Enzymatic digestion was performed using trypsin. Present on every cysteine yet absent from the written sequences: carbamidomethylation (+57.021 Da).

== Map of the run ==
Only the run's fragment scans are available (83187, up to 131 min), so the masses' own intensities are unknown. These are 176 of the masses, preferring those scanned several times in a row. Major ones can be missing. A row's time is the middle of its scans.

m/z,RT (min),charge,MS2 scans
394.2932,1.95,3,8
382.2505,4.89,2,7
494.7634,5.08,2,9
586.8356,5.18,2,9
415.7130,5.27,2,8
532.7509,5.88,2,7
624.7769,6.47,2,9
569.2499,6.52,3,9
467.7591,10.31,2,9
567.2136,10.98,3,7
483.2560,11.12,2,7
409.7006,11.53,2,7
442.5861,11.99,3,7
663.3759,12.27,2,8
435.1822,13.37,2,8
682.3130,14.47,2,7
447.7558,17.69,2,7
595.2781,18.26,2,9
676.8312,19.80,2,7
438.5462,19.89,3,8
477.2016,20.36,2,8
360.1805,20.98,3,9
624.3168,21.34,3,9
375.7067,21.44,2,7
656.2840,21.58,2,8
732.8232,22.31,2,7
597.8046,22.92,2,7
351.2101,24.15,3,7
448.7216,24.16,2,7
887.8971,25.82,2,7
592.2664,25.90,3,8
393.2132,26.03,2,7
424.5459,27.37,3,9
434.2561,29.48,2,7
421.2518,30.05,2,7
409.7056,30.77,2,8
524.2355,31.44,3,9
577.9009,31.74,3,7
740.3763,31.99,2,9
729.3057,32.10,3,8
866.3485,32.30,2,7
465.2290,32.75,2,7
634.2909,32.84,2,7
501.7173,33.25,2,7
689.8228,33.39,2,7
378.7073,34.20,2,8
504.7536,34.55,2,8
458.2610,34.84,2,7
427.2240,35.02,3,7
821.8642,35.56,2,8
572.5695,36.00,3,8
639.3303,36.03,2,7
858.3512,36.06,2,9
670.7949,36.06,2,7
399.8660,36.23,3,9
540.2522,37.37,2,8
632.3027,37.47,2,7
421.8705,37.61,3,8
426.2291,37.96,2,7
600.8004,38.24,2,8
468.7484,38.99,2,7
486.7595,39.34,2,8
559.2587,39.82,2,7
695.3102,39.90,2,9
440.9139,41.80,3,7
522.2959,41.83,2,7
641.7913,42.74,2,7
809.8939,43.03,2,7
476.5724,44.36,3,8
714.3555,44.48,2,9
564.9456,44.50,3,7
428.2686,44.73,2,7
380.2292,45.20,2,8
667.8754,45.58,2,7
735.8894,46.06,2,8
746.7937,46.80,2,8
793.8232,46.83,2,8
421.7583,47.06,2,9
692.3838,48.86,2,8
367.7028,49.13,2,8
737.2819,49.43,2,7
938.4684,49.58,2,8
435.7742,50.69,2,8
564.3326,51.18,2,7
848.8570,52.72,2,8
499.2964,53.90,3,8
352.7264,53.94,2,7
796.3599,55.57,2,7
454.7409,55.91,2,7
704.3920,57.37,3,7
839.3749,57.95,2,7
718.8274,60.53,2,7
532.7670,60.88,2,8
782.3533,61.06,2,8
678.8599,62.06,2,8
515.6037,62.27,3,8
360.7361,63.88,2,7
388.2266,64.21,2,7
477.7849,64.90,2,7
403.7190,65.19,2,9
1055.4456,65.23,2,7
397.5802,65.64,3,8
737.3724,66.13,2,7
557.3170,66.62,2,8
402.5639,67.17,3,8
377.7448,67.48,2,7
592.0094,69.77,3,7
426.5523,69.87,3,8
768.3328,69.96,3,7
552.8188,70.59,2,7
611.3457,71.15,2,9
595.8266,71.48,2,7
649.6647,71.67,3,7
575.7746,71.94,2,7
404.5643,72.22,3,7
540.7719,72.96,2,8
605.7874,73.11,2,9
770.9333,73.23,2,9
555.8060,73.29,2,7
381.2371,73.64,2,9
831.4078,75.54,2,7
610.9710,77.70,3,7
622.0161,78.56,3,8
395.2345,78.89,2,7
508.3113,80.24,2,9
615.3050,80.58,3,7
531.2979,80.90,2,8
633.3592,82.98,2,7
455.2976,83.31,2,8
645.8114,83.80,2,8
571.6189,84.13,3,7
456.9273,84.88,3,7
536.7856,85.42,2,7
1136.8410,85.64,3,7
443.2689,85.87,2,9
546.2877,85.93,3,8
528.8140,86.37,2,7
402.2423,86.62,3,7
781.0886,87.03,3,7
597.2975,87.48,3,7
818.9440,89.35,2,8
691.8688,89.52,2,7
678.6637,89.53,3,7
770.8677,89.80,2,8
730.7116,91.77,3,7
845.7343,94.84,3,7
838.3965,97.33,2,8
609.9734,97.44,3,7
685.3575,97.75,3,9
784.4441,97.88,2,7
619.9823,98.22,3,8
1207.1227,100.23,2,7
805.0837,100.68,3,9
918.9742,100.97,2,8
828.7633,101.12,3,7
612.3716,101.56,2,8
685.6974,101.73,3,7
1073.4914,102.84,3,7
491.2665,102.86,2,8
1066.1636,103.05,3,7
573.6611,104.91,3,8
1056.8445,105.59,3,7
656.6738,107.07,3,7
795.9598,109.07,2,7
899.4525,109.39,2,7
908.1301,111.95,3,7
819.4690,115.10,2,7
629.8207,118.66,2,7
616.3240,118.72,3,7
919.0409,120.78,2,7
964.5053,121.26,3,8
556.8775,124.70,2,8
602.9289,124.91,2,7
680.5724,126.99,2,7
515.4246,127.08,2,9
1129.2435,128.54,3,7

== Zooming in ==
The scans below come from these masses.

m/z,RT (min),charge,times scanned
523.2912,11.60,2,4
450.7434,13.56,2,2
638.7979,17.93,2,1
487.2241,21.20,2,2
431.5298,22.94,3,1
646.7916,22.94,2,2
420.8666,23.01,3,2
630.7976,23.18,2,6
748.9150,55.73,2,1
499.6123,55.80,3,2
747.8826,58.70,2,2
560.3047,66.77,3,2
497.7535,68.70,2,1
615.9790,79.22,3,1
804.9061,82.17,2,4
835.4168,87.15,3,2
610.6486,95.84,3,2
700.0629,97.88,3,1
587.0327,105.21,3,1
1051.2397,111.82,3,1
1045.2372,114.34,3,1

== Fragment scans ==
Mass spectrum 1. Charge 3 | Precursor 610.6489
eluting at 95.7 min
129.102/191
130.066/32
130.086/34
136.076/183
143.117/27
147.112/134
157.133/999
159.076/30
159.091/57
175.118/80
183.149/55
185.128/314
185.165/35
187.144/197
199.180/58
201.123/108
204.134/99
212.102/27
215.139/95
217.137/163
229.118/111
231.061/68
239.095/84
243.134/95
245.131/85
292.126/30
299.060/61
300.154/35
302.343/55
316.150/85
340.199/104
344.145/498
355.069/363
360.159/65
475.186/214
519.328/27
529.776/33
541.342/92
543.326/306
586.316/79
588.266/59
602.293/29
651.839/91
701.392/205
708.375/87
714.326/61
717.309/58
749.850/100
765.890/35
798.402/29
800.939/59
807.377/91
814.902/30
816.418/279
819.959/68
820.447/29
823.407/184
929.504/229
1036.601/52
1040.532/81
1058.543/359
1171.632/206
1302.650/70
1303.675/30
Fragment matches:
  147.112 y1 +K
  204.134 y2 +G
  543.326 y5 +PNK
  701.392 y7 +GT
  816.418 y8 +D
  929.504 y9 +L
  1058.543 y10 +E
  529.776 y10^2+
  1171.632 y11 +I
  586.316 y11^2+
  651.839 y12^2+ +M
  708.375 y13^2+ +L
  765.890 y14^2+ +D
  823.407 y15^2+ +D
  185.128 b2 +AL
  300.154 b3 +D
  129.102 y1-H2O
  130.086 y1-NH3
  798.402 y8-H2O
  1040.532 y10-H2O
  814.902 y15-NH3^2+
  157.133 a2
  159.076 int(GT)
  201.123 int(LD-CO)
  212.102 int(PN)
  215.139 int(IE-CO)
  217.137 int(LM-CO)
  229.118 int(LD)
  231.061 int(DD)
  243.134 int(IE)
  245.131 int(LM)
  340.199 int(PNK)
  344.145 int(LDD)
  360.159 int(DLM)
  475.186 int(DDLM)
What it could be:
1) ALDDLMIELDGTPNKGK - 99%

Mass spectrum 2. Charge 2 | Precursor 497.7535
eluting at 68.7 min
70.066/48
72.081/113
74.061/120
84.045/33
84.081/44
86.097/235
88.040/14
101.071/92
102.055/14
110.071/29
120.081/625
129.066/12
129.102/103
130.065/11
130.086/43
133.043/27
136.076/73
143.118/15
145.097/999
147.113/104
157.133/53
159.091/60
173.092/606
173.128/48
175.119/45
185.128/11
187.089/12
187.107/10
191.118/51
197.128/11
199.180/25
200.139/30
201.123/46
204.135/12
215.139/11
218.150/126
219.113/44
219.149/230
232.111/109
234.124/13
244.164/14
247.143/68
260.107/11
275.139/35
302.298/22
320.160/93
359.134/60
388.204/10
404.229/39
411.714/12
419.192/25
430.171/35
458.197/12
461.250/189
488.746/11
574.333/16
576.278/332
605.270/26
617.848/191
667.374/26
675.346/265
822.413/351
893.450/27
Fragment matches:
  147.113 y1 +K
  218.150 y2 +A
  404.229 y3 +W
  461.250 y4 +G
  576.278 y5 +D
  675.346 y6 +V
  822.413 y7 +F
  411.714 y7^2+
  893.450 y8 +A
  173.092 b2 +TA
  320.160 b3 +F
  129.102 y1-H2O
  130.086 y1-NH3
  200.139 y2-H2O
  201.123 y2-NH3
  74.061 a1
  145.097 a2
  488.746 parent-H2O^2+
  191.118 int(AF-CO)
  219.113 int(AF)
  219.149 int(FV-CO)
  247.143 int(FV)
  359.134 int(DGW)
  419.192 int(FVDG)
  430.171 int(DGWA)
  72.081 V immonium
  84.081 K-NH3 immonium
  88.040 D immonium
  120.081 F immonium
  159.091 W immonium
What it could be:
1) TAFVDGWAK - 99%

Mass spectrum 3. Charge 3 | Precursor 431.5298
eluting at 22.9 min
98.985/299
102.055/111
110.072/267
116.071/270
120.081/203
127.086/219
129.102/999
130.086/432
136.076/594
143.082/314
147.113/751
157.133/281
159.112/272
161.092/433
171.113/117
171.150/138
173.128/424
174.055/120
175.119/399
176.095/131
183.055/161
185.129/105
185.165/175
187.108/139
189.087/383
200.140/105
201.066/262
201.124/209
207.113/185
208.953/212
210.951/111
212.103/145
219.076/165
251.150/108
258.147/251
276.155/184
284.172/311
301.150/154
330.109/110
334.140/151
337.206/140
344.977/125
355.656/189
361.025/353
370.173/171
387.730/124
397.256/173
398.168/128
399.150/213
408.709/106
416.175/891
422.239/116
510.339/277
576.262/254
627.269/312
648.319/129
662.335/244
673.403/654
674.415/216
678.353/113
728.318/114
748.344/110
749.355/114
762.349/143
Fragment matches:
  147.113 y1 +K
  276.155 y2 +E
  301.150 b3 +KGD
  416.175 b4 +D
  627.269 b6 +PN
  728.318 b7 +T
  129.102 y1-H2O
  130.086 y1-NH3
  258.147 y2-H2O
  762.349 y6-H2O
  398.168 b4-H2O
  399.150 b4-NH3
  355.656 b7-H2O^2+
  102.055 E immonium
What it could be:
1) KGDDPNTAW[+31.9898]EK - 85%
2) none of these - 15%

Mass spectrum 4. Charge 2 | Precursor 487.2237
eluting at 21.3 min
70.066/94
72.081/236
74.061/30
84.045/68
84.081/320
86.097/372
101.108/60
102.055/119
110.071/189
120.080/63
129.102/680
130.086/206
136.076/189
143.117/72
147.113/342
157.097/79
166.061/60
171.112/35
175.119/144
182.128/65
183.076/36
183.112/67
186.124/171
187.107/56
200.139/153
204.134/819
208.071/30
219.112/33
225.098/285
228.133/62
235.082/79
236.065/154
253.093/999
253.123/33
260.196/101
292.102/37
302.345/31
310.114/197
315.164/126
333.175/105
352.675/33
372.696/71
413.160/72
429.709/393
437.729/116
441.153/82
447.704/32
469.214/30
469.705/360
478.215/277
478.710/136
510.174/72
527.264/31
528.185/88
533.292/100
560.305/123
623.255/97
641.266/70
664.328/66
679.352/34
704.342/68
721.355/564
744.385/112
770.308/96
Fragment matches:
  147.113 y1 +K
  204.134 y2 +G
  333.175 y3 +E
  533.292 y5 +SL
  664.328 y6 +M
  721.355 y7 +G
  429.709 y8^2+ +H
  253.093 b2 +DH
  310.114 b3 +G
  441.153 b4 +M
  528.185 b5 +S
  641.266 b6 +L
  770.308 b7 +E
  129.102 y1-H2O
  130.086 y1-NH3
  186.124 y2-H2O
  187.107 y2-NH3
  315.164 y3-H2O
  235.082 b2-H2O
  292.102 b3-H2O
  510.174 b5-H2O
  623.255 b6-H2O
  225.098 a2
  413.160 a4
  478.215 parent-H2O^2+
  478.710 parent-NH3^2+
  84.045 E-H2O immonium
  84.081 K-NH3 immonium
  86.097 L/I immonium
  101.108 K immonium
  102.055 E immonium
  110.071 H immonium
What it could be:
1) DHGMSLEGK - 99%

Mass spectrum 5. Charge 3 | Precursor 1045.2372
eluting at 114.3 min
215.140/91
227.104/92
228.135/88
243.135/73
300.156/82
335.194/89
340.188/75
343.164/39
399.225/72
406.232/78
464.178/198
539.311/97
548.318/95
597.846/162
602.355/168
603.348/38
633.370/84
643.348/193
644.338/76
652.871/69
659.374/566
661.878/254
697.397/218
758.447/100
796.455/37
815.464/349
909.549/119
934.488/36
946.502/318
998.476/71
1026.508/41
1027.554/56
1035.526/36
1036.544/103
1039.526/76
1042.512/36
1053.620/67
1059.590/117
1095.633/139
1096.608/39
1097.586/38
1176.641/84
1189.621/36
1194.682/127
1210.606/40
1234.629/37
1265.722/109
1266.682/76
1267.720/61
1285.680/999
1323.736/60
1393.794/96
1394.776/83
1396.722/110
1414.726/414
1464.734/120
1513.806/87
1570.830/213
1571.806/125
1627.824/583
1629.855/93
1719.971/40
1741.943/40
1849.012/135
Fragment matches:
  335.194 y3 +STK
  406.232 y4 +A
  602.355 y6 +PV
  659.374 y7 +G
  758.447 y8 +V
  815.464 y9 +G
  946.502 y10 +M
  1059.590 y11 +I
  1285.680 y13 +PE
  643.348 y13^2+
  1414.726 y14 +E
  1513.806 y15 +V
  1570.830 y16 +G
  1627.824 y17 +G
  243.135 b2 +EL
  300.156 b3 +G
  399.225 b4 +V
  909.549 b9
  1095.633 b10 +W
  548.318 b10^2+
  1194.682 b11 +V
  597.846 b11^2+
  1265.722 b12 +A
  633.370 b12^2+
  661.878 b13^2+ +G
  1393.794 b14 +A
  697.397 b14^2+
  1719.971 b18
  1849.012 b19 +E
  1266.682 b26^2+
  1396.722 y14-H2O
  539.311 b10-H2O^2+
  652.871 b13-H2O^2+
  215.140 a2
  227.104 int(EP)
  228.135 int(VAG)
  340.188 int(PEI)
  343.164 int(GGVE)
What it could be:
1) ELGVKPLATWVAGALGGVEPEIMGVGPVASTK - 95%

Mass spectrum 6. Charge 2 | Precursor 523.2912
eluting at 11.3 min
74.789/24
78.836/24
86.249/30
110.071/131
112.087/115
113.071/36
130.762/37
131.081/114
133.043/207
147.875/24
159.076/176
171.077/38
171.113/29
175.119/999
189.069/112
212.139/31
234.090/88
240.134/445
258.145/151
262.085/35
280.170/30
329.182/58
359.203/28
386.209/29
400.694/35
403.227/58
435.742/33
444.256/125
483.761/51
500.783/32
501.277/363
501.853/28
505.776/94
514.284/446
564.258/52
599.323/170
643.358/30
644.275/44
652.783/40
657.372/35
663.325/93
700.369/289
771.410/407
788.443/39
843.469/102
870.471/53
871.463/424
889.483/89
Fragment matches:
  175.119 y1 +R
  403.227 y3 +VE
  359.203 y6^2+ +TGR
  788.443 y7 +A
  444.256 y8^2+ +V
  159.076 b2 +GT
  258.145 b3 +V
  329.182 b4 +A
  643.358 b7 +TGR
  871.463 b9 +VE
  599.323 y5-NH3
  700.369 y6-NH3
  771.410 y7-NH3
  870.471 y8-NH3
  435.742 y8-NH3^2+
  240.134 b3-H2O
  131.081 a2
  843.469 a9
  514.284 parent-H2O^2+
  171.113 int(VA)
  112.087 R-NH3 immonium
What it could be:
1) GTVATGRVER - 80%
2) none of these - 20%

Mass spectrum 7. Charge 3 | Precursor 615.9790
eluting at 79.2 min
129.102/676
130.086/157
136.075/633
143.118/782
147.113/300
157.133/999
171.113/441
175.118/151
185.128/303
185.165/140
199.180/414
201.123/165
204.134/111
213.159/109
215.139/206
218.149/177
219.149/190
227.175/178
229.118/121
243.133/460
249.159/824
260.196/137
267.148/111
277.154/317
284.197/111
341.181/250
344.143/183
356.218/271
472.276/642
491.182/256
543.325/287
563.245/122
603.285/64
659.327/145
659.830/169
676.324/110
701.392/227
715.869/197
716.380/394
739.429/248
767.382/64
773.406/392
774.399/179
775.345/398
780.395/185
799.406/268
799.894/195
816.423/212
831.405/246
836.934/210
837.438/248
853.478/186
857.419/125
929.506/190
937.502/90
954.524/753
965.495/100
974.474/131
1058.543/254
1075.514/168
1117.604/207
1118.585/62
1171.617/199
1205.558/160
Relative to scan 1, the neutral mass is about 15.99 Da heavier. The peaks in common include scan 1's y1, y2, y5, y7, y8, y9, y10 and y11. Shifted by that mass, divided by the ion's charge: that scan's y12^2+ to 659.830, y13^2+ to 716.380, y15^2+ to 831.405.
Fragment matches:
  147.113 y1 +K
  204.134 y2 +G
  543.325 y5 +PNK
  701.392 y7 +GT
  816.423 y8 +D
  929.506 y9 +L
  1058.543 y10 +E
  1171.617 y11 +I
  659.830 y12^2+ +M[+15.9949]
  716.380 y13^2+ +L
  831.405 y15^2+ +DD
  185.128 b2 +AL
  129.102 y1-H2O
  130.086 y1-NH3
  799.406 y15-CH4SO^2+
  157.133 a2
  344.143 int(LDD)
  356.218 int(IEL)
  491.182 int(DDLM[+15.9949])
What it could be:
1) ALDDLM[+15.9949]IELDGTPNKGK - 99%

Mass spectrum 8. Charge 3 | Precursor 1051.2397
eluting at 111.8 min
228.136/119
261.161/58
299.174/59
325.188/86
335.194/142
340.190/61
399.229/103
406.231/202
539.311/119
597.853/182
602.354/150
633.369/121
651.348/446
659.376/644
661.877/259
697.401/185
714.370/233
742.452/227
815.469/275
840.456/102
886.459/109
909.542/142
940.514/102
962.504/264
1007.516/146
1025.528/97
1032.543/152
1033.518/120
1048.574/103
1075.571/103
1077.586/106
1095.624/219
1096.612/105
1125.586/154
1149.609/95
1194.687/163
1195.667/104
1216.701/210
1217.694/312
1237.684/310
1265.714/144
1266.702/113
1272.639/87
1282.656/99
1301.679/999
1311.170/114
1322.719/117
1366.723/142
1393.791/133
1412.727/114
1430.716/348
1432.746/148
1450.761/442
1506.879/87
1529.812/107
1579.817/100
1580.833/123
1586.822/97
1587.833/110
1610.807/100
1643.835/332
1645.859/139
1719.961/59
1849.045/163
Fragment matches:
  335.194 y3 +STK
  406.231 y4 +A
  602.354 y6 +PV
  659.376 y7 +G
  815.469 y9 +GV
  962.504 y10 +M[+15.9949]
  1075.571 y11 +I
  1301.679 y13 +PE
  651.348 y13^2+
  1430.716 y14 +E
  1529.812 y15 +V
  1586.822 y16 +G
  1643.835 y17 +G
  399.229 b4
  909.542 b9
  1095.624 b10 +W
  1194.687 b11 +V
  597.853 b11^2+
  1265.714 b12 +A
  633.369 b12^2+
  661.877 b13^2+ +G
  1393.791 b14 +A
  697.401 b14^2+
  1506.879 b15 +L
  1719.961 b18 +GGV
  1849.045 b19 +E
  1366.723 y14-CH4SO
  1412.727 y14-H2O
  539.311 b10-H2O^2+
  1237.684 b25-NH3^2+
  228.136 int(VAG)
  299.174 int(VAGA)
  325.188 int(GPVA)
  340.190 int(PEI)
  1587.833 y16 isotope
What it could be:
1) ELGVKPLATWVAGALGGVEPEIM[+15.9949]GVGPVASTK via the M+2 peak - 98%

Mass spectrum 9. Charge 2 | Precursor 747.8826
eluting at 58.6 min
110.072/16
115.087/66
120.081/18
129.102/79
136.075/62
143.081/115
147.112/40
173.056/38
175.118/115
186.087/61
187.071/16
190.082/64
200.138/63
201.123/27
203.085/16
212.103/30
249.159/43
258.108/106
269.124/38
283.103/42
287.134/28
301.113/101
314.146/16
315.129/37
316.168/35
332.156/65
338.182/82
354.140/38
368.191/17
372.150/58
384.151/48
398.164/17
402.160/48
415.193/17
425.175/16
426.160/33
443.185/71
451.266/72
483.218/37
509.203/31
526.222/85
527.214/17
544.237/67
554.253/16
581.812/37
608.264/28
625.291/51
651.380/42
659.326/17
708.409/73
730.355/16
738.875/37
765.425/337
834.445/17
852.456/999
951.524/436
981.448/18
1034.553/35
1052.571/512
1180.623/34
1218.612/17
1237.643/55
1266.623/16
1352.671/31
Fragment matches:
  175.118 y1 +R
  338.182 y2 +Y
  451.266 y3 +L
  651.380 y5 +SI
  708.409 y6 +G
  765.425 y7 +G
  852.456 y8 +S
  951.524 y9 +V
  1052.571 y10 +T
  1180.623 y11 +Q
  1237.643 y12 +G
  1352.671 y13 +D
  143.081 b2 +AA
  258.108 b3 +D
  315.129 b4 +G
  443.185 b5 +Q
  544.237 b6 +T
  834.445 y8-H2O
  1034.553 y10-H2O
  581.812 y11-H2O^2+
  425.175 b5-H2O
  426.160 b5-NH3
  526.222 b6-H2O
  527.214 b6-NH3
  625.291 b7-H2O
  115.087 a2
  287.134 a4
  415.193 a5
  738.875 parent-H2O^2+
  173.056 int(DG)
  186.087 int(GQ)
  187.071 int(AD)
  201.123 int(TV)
  301.113 int(DGQ)
  372.150 int(ADGQ)
  402.160 int(DGQT)
  136.075 Y immonium
What it could be:
1) AADGQTVSGGSILYR - 99%

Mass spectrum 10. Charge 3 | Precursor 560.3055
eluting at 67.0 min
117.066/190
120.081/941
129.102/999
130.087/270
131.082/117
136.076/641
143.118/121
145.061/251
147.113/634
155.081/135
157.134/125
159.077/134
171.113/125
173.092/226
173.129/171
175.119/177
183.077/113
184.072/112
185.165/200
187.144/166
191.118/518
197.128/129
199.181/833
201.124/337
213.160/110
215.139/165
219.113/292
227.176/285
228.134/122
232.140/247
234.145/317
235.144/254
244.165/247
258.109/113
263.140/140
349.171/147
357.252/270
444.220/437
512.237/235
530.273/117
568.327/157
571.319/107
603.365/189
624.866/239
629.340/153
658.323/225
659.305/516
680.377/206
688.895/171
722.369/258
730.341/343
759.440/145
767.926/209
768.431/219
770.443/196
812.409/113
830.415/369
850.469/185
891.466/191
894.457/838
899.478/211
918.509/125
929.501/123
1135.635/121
Fragment matches:
  147.113 y1 +K
  197.128 y3^2+ +FV
  722.369 y6 +AEE
  850.469 y7 +K
  1135.635 y10 +ATI
  568.327 y10^2+
  624.866 y11^2+ +L
  688.895 y12^2+ +Q
  767.926 y14^2+ +GT
  145.061 b2 +GS
  129.102 y1-H2O
  130.087 y1-NH3
  680.377 y12-NH3^2+
  184.072 b3-H2O
  812.409 b9-NH3
  117.066 a2
  120.081 F immonium
  768.431 y14^2+ isotope
What it could be:
1) GSGTQLATIKAEEFVK - 99%

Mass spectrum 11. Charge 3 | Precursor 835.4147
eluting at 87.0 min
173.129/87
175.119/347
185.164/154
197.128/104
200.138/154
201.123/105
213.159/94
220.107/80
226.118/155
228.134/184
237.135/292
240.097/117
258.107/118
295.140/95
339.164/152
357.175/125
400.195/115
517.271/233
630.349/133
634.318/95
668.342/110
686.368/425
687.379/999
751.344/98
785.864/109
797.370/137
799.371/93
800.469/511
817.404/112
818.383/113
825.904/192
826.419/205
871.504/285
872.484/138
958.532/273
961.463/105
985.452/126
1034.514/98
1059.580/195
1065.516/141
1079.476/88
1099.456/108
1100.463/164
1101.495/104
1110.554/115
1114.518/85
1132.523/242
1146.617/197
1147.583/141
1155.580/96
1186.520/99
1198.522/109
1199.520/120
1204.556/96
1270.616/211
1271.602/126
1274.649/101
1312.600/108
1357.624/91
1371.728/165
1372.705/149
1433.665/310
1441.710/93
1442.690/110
Fragment matches:
  175.119 y1 +R
  517.271 y4 +NID
  630.349 y5 +I
  687.379 y6 +G
  800.469 y7 +I
  871.504 y8 +A
  958.532 y9 +S
  1059.580 y10 +T
  1146.617 y11 +S
  1274.649 y13 +GA
  1371.728 y14 +P
  686.368 y14^2+
  634.318 b5
  797.370 b6 +Y
  1132.523 b9 +YTA
  1357.624 b12 +PGA
  1114.518 b9-H2O
  200.138 int(NI-CO)
  226.118 int(APG)
  228.134 int(NI)
What it could be:
1) YKDNIYYTAPGASTSAIGINIDR via the M+1 peak - 90%

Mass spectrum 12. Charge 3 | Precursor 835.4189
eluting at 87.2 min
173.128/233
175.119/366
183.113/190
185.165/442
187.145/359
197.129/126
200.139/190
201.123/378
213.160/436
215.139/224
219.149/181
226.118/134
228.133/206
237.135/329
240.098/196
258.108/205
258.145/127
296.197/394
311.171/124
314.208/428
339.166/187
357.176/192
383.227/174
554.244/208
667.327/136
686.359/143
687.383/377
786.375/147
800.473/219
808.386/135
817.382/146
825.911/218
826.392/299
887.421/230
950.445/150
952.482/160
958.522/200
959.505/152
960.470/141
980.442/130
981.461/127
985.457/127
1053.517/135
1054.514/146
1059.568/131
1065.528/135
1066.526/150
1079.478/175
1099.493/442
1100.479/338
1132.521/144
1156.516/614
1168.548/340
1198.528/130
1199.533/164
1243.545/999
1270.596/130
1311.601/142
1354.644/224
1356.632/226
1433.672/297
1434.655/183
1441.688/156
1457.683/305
Fragment matches:
  175.119 y1 +R
  687.383 y6
  958.522 y9 +SAI
  1059.568 y10 +T
  686.359 y14^2+
  1132.521 b9
  985.457 b19-NH3^2+
What it could be:
1) YKDNIYYTAPGASTSAIGINIDR via the M+1 peak - 80%
2) none of these - 20%

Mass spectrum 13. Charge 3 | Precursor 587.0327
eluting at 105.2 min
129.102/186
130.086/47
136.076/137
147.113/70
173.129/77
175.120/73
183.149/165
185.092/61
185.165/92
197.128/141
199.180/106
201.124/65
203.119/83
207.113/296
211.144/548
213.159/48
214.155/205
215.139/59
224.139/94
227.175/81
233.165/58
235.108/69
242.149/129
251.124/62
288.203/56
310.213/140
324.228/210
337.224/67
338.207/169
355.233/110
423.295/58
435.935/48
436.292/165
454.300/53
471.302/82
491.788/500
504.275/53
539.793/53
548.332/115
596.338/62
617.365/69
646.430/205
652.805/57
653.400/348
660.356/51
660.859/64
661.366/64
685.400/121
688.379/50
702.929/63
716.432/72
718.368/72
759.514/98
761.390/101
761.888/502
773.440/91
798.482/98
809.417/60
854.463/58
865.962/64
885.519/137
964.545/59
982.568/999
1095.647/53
Fragment matches:
  147.113 y1 +K
  471.302 y4 +RAP
  685.400 y6 +VD
  798.482 y7 +I
  885.519 y8 +S
  982.568 y9 +P
  491.788 y9^2+
  1095.647 y10 +I
  548.332 y10^2+
  653.400 y12^2+ +PL
  702.929 y13^2+ +V
  242.149 b2 +QL
  355.233 b3 +I
  454.300 b4 +V
  129.102 y1-H2O
  130.086 y1-NH3
  964.545 y9-H2O
  224.139 b2-H2O
  337.224 b3-H2O
  338.207 b3-NH3
  436.292 b4-H2O
  646.430 b6-H2O
  759.514 b7-H2O
  214.155 a2
  173.129 int(SI-CO)
  183.149 int(PL-CO)
  185.092 int(PS)
  185.165 int(IV-CO)
  197.128 int(VP)
  199.180 int(LI-CO)
  201.124 int(SI)
  211.144 int(PL)
  213.159 int(IV)
  227.175 int(LI)
  310.213 int(IVP)
  324.228 int(PLI)
  423.295 int(LIVP)
What it could be:
1) QLIVPLIPSIVDRAPK - 99%

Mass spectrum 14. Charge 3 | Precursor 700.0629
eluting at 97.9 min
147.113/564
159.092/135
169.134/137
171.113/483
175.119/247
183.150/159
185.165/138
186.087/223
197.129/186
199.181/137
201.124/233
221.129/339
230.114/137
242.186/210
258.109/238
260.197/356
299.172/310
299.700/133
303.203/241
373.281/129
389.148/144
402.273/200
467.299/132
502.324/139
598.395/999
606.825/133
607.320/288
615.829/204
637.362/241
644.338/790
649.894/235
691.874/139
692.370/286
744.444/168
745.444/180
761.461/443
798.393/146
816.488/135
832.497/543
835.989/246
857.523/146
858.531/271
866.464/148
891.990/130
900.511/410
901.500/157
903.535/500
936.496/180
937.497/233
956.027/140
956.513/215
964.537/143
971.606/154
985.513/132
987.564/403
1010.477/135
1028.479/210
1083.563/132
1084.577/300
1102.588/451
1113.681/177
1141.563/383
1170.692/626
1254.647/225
Fragment matches:
  147.113 y1 +K
  303.203 y3 +GV
  402.273 y4 +V
  598.395 y6 +PV
  299.700 y6^2+
  761.461 y7 +Y
  832.497 y8 +A
  903.535 y9 +A
  1113.681 y11 +PL
  1170.692 y12 +G
  649.894 y13^2+ +K
  835.989 y16^2+ +CVL
  900.511 y17^2+ +E
  964.537 y18^2+ +Q
  171.113 b2 +GL
  299.172 b3 +Q
  985.513 b9
  891.990 y17-NH3^2+
  956.027 y18-NH3^2+
  169.134 int(PV-CO)
  197.129 int(PV)
  230.114 int(QE-CO)
  242.186 int(LK)
  258.109 int(QE)
  389.148 int(ECV)
What it could be:
1) GLQECVLKGPLAAYPVVGVK - 99%

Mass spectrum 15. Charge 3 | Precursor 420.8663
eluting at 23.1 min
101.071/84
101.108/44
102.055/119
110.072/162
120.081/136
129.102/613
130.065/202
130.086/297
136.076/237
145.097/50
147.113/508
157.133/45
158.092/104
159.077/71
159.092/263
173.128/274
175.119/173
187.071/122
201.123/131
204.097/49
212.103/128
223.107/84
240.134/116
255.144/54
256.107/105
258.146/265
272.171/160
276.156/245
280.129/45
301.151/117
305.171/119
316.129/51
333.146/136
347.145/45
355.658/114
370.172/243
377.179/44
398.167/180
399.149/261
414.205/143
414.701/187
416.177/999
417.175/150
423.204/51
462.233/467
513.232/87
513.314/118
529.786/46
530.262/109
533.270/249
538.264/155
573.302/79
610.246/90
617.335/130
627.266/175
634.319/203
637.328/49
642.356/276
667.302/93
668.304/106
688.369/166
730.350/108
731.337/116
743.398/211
Compared with scan 3, the neutral mass is about 31.99 Da lighter. The peaks in common include that scan's b3, b4, b6, y1 and y2.
Fragment matches:
  147.113 y1 +K
  276.156 y2 +E
  462.233 y3 +W
  533.270 y4 +A
  634.319 y5 +T
  301.151 b3 +KGD
  416.177 b4 +D
  513.232 b5 +P
  627.266 b6 +N
  129.102 y1-H2O
  130.086 y1-NH3
  258.146 y2-H2O
  223.107 y3-NH3^2+
  730.350 y6-H2O
  731.337 y6-NH3
  414.205 y7-H2O^2+
  414.701 y7-NH3^2+
  398.167 b4-H2O
  399.149 b4-NH3
  610.246 b6-NH3
  355.658 b7-H2O^2+
  101.108 a1
  212.103 int(PN)
  316.129 int(WE)
  102.055 E immonium
  159.092 W immonium
What it could be:
1) KGDDPNTAWEK - 99%

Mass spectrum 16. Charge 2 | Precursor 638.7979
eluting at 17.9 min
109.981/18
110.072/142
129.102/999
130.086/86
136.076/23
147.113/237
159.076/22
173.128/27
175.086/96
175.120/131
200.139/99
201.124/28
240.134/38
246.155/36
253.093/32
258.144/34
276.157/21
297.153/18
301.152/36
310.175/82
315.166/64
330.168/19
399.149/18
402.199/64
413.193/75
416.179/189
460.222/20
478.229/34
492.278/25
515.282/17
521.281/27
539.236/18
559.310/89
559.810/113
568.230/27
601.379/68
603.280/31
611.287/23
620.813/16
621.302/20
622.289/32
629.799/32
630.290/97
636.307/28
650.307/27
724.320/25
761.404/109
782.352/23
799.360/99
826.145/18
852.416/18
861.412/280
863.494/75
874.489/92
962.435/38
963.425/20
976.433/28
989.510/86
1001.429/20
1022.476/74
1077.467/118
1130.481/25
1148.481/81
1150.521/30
Compared with scan 15, this peptide measures about 16.00 Da heavier. Recurring here: scan 15's b3, b4, y1 and y2. Shifted by that mass: that scan's y3 to 478.229.
Fragment matches:
  147.113 y1 +K
  276.157 y2 +E
  478.229 y3 +W[+15.9949]
  650.307 y5 +TA
  861.412 y7 +PN
  976.433 y8 +D
  1148.481 y10 +GD
  301.152 b3 +KGD
  416.179 b4 +D
  799.360 b8
  1001.429 b9 +W[+15.9949]
  1130.481 b10 +E
  129.102 y1-H2O
  130.086 y1-NH3
  258.144 y2-H2O
  460.222 y3-H2O
  399.149 b4-NH3
  629.799 parent-H2O^2+
  630.290 parent-NH3^2+
What it could be:
1) KGDDPNTAW[+15.9949]EK - 90%

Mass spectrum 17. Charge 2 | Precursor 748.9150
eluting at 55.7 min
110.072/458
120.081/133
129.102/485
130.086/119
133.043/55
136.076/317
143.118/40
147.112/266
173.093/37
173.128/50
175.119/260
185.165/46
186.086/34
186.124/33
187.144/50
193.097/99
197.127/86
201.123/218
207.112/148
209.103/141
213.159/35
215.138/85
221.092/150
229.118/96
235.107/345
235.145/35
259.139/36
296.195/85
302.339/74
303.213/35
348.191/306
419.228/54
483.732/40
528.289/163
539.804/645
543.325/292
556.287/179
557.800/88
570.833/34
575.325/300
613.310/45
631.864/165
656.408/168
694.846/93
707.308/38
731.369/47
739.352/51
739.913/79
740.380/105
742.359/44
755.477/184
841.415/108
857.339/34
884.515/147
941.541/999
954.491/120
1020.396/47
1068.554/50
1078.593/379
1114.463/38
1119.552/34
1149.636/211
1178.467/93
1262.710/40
Fragment matches:
  175.119 y1 +R
  543.325 y5
  656.408 y6 +L
  755.477 y7 +V
  884.515 y8 +E
  941.541 y9 +G
  1078.593 y10 +H
  539.804 y10^2+
  1149.636 y11 +A
  575.325 y11^2+
  1262.710 y12 +I
  631.864 y12^2+
  235.107 b2 +AY
  348.191 b3 +I
  419.228 b4 +A
  556.287 b5 +H
  613.310 b6 +G
  841.415 b8 +EV
  259.139 y2-NH3
  207.112 a2
  528.289 a5
  739.913 parent-H2O^2+
  173.093 int(AT)
  185.165 int(VL-CO)
  197.127 int(PV)
  201.123 int(EV-CO)
  209.103 int(AH)
  213.159 int(VL)
  229.118 int(EV)
  110.072 H immonium
  136.076 Y immonium
What it could be:
1) AYIAHGEVLPVATR - 99%

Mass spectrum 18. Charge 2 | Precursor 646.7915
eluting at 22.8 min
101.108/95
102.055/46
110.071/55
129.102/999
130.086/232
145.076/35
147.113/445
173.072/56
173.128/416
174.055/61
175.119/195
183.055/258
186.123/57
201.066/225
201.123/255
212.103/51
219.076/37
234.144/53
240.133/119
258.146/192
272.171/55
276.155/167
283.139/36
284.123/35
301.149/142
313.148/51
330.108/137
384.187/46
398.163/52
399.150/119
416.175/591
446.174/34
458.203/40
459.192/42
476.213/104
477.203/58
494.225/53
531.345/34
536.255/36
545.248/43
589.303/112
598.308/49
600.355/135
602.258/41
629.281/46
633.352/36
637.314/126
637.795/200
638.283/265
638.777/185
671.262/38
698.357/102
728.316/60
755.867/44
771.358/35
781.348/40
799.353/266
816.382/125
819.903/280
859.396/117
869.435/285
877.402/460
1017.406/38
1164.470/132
The same neutral mass as scan 3, in a different charge state and at about the same time. The peaks in common include that scan's b3, b4, b7, y1 and y2.
Fragment matches:
  147.113 y1 +K
  276.155 y2 +E
  494.225 y3 +W[+31.9898]
  877.402 y7
  1164.470 y10 +GDD
  186.123 b2 +KG
  301.149 b3 +D
  416.175 b4 +D
  728.316 b7 +PNT
  799.353 b8 +A
  129.102 y1-H2O
  130.086 y1-NH3
  258.146 y2-H2O
  476.213 y3-H2O
  477.203 y3-NH3
  859.396 y7-H2O
  283.139 b3-H2O
  284.123 b3-NH3
  398.163 b4-H2O
  399.150 b4-NH3
  781.348 b8-H2O
  101.108 a1
  771.358 a8
  638.283 parent-NH3^2+
  212.103 int(PN)
  313.148 int(PNT)
  384.187 int(PNTA)
  602.258 int(PNTAW[+31.9898])
  102.055 E immonium
What it could be:
1) KGDDPNTAW[+31.9898]EK - 90%

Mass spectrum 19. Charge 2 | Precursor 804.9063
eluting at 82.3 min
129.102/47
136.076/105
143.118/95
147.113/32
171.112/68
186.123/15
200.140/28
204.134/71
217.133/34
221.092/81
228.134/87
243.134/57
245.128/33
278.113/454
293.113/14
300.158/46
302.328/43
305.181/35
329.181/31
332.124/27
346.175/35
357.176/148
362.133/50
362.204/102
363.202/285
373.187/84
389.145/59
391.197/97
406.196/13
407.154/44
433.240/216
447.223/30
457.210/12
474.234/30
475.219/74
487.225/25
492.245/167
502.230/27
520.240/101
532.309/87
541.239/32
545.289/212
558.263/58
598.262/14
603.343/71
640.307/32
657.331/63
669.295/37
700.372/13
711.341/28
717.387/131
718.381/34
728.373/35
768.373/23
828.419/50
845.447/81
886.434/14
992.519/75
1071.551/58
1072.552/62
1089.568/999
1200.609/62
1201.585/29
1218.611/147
Fragment matches:
  147.113 y1 +K
  204.134 y2 +G
  305.181 y3 +T
  362.204 y4 +G
  433.240 y5 +A
  532.309 y6 +V
  603.343 y7 +A
  717.387 y8 +N
  845.447 y9 +Q
  992.519 y10 +F
  1089.568 y11 +P
  545.289 y11^2+
  1218.611 y12 +E
  221.092 b2 +YG
  278.113 b3 +G
  391.197 b4 +L
  520.240 b5 +E
  129.102 y1-H2O
  186.123 y2-H2O
  828.419 y9-NH3
  1071.551 y11-H2O
  1200.609 y12-H2O
  1201.585 y12-NH3
  373.187 b4-H2O
  502.230 b5-H2O
  363.202 a4
  492.245 a5
  143.118 int(GL-CO)
  171.112 int(GL)
  217.133 int(PF-CO)
  228.134 int(GGL)
  243.134 int(LE)
  245.128 int(PF)
  300.158 int(GLE)
  329.181 int(VAGT)
  357.176 int(GGLE)
  558.263 int(PFQNA)
  657.331 int(PFQNAV)
  136.076 Y immonium
  1072.552 y11-H2O isotope
What it could be:
1) YGGLEPFQNAVAGTGK - 99%

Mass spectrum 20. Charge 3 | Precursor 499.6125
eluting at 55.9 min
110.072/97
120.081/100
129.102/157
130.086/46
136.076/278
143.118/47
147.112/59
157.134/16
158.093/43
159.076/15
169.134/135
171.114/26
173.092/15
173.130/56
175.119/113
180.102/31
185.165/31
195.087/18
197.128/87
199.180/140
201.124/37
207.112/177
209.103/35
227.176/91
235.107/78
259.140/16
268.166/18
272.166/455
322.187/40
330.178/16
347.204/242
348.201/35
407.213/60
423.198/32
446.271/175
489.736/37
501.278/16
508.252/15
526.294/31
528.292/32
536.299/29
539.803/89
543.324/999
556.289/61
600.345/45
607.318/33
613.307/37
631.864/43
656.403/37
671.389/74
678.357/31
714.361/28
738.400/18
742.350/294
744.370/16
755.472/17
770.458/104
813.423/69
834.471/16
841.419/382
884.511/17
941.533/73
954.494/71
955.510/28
The same neutral mass as scan 17, in a different charge state and at about the same time. Shared peaks include that scan's y1, y5, y6, y7, y8, y9, y10^2+ and y12^2+.
Fragment matches:
  175.119 y1 +R
  347.204 y3 +AT
  446.271 y4 +V
  543.324 y5 +P
  272.166 y5^2+
  656.403 y6 +L
  755.472 y7 +V
  884.511 y8 +E
  941.533 y9 +G
  539.803 y10^2+ +H
  631.864 y12^2+ +IA
  235.107 b2 +AY
  556.289 b5 +IAH
  613.307 b6 +G
  742.350 b7 +E
  841.419 b8 +V
  954.494 b9 +L
  158.093 y1-NH3
  259.140 y2-NH3
  526.294 y5-NH3
  330.178 b3-H2O
  207.112 a2
  528.292 a5
  813.423 a8
  143.118 int(VA-CO)
  169.134 int(PV-CO)
  171.114 int(VA)
  173.092 int(AT)
  195.087 int(HG)
  197.128 int(PV)
  209.103 int(AH)
  268.166 int(PVA)
  322.187 int(IAH)
  423.198 int(HGEV)
  110.072 H immonium
  136.076 Y immonium
What it could be:
1) AYIAHGEVLPVATR - 99%

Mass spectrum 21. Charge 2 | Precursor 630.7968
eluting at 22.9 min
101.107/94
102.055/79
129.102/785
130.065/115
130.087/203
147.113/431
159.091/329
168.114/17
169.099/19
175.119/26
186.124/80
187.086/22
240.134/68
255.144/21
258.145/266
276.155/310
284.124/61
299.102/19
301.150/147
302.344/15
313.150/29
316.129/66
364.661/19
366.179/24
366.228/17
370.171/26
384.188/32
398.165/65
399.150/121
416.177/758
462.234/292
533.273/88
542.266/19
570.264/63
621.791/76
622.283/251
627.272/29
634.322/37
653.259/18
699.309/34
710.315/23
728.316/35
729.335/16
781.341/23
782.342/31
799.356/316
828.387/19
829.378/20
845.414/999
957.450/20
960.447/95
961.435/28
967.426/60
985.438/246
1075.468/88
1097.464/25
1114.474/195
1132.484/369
The same neutral mass as scan 15, at another charge and at about the same time. Recurring here: scan 15's b3, b4, b6, y1, y2, y3, y4 and y5.
Fragment matches:
  147.113 y1 +K
  276.155 y2 +E
  462.234 y3 +W
  533.273 y4 +A
  634.322 y5 +T
  845.414 y7 +PN
  960.447 y8 +D
  1075.468 y9 +D
  1132.484 y10 +G
  186.124 b2 +KG
  301.150 b3 +D
  416.177 b4 +D
  627.272 b6 +PN
  728.316 b7 +T
  364.661 b7^2+
  799.356 b8 +A
  985.438 b9 +W
  1114.474 b10 +E
  129.102 y1-H2O
  130.087 y1-NH3
  258.145 y2-H2O
  828.387 y7-NH3
  168.114 b2-H2O
  169.099 b2-NH3
  284.124 b3-NH3
  398.165 b4-H2O
  399.150 b4-NH3
  710.315 b7-H2O
  781.341 b8-H2O
  967.426 b9-H2O
  101.107 a1
  621.791 parent-H2O^2+
  622.283 parent-NH3^2+
  313.150 int(PNT)
  316.129 int(WE)
  384.188 int(PNTA)
  570.264 int(PNTAW)
  699.309 int(PNTAWE)
  102.055 E immonium
  159.091 W immonium
What it could be:
1) KGDDPNTAWEK - 99%

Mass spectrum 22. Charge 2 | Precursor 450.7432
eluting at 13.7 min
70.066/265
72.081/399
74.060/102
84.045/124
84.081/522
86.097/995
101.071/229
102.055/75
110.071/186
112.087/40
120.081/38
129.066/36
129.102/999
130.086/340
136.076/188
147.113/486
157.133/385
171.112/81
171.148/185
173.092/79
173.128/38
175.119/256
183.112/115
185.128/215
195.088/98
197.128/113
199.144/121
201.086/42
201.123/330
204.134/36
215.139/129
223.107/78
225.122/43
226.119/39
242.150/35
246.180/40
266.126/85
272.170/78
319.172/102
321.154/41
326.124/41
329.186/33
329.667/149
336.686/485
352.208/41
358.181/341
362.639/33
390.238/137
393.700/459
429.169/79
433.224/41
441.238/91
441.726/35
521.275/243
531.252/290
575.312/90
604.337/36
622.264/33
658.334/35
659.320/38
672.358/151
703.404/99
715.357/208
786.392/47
Fragment matches:
  147.113 y1 +K
  246.180 y2 +V
  390.238 y4 +GS
  521.275 y5 +M
  658.334 y6 +H
  329.667 y6^2+
  715.357 y7 +G
  358.181 y7^2+
  786.392 y8 +A
  393.700 y8^2+
  185.128 b2 +LA
  242.150 b3 +G
  129.102 y1-H2O
  130.086 y1-NH3
  321.154 y6-NH3^2+
  157.133 a2
  441.238 parent-H2O^2+
  441.726 parent-NH3^2+
  101.071 int(AG-CO)
  129.066 int(AG)
  195.088 int(GH)
  266.126 int(AGH)
  72.081 V immonium
  84.081 K-NH3 immonium
  86.097 L/I immonium
  110.071 H immonium
What it could be:
1) LAGHMGSVK via the M+1 peak - 99%

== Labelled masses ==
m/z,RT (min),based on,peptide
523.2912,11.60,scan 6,GTVATGRVER (uncertain)
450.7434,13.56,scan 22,LAGHMGSVK via the M+1 peak
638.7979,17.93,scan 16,KGDDPNTAW[+15.9949]EK
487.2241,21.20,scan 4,DHGMSLEGK
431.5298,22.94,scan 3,KGDDPNTAW[+31.9898]EK
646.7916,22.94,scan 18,KGDDPNTAW[+31.9898]EK
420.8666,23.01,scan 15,KGDDPNTAWEK
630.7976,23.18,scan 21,KGDDPNTAWEK
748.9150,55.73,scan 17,AYIAHGEVLPVATR
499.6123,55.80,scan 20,AYIAHGEVLPVATR
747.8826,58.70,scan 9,AADGQTVSGGSILYR
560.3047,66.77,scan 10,GSGTQLATIKAEEFVK
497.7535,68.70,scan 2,TAFVDGWAK
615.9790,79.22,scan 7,ALDDLM[+15.9949]IELDGTPNKGK
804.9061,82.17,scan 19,YGGLEPFQNAVAGTGK
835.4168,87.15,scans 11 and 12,YKDNIYYTAPGASTSAIGINIDR via the M+1 peak
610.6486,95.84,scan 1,ALDDLMIELDGTPNKGK
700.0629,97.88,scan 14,GLQECVLKGPLAAYPVVGVK
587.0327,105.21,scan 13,QLIVPLIPSIVDRAPK
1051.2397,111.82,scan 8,ELGVKPLATWVAGALGGVEPEIM[+15.9949]GVGPVASTK via the M+2 peak
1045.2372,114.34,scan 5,ELGVKPLATWVAGALGGVEPEIMGVGPVASTK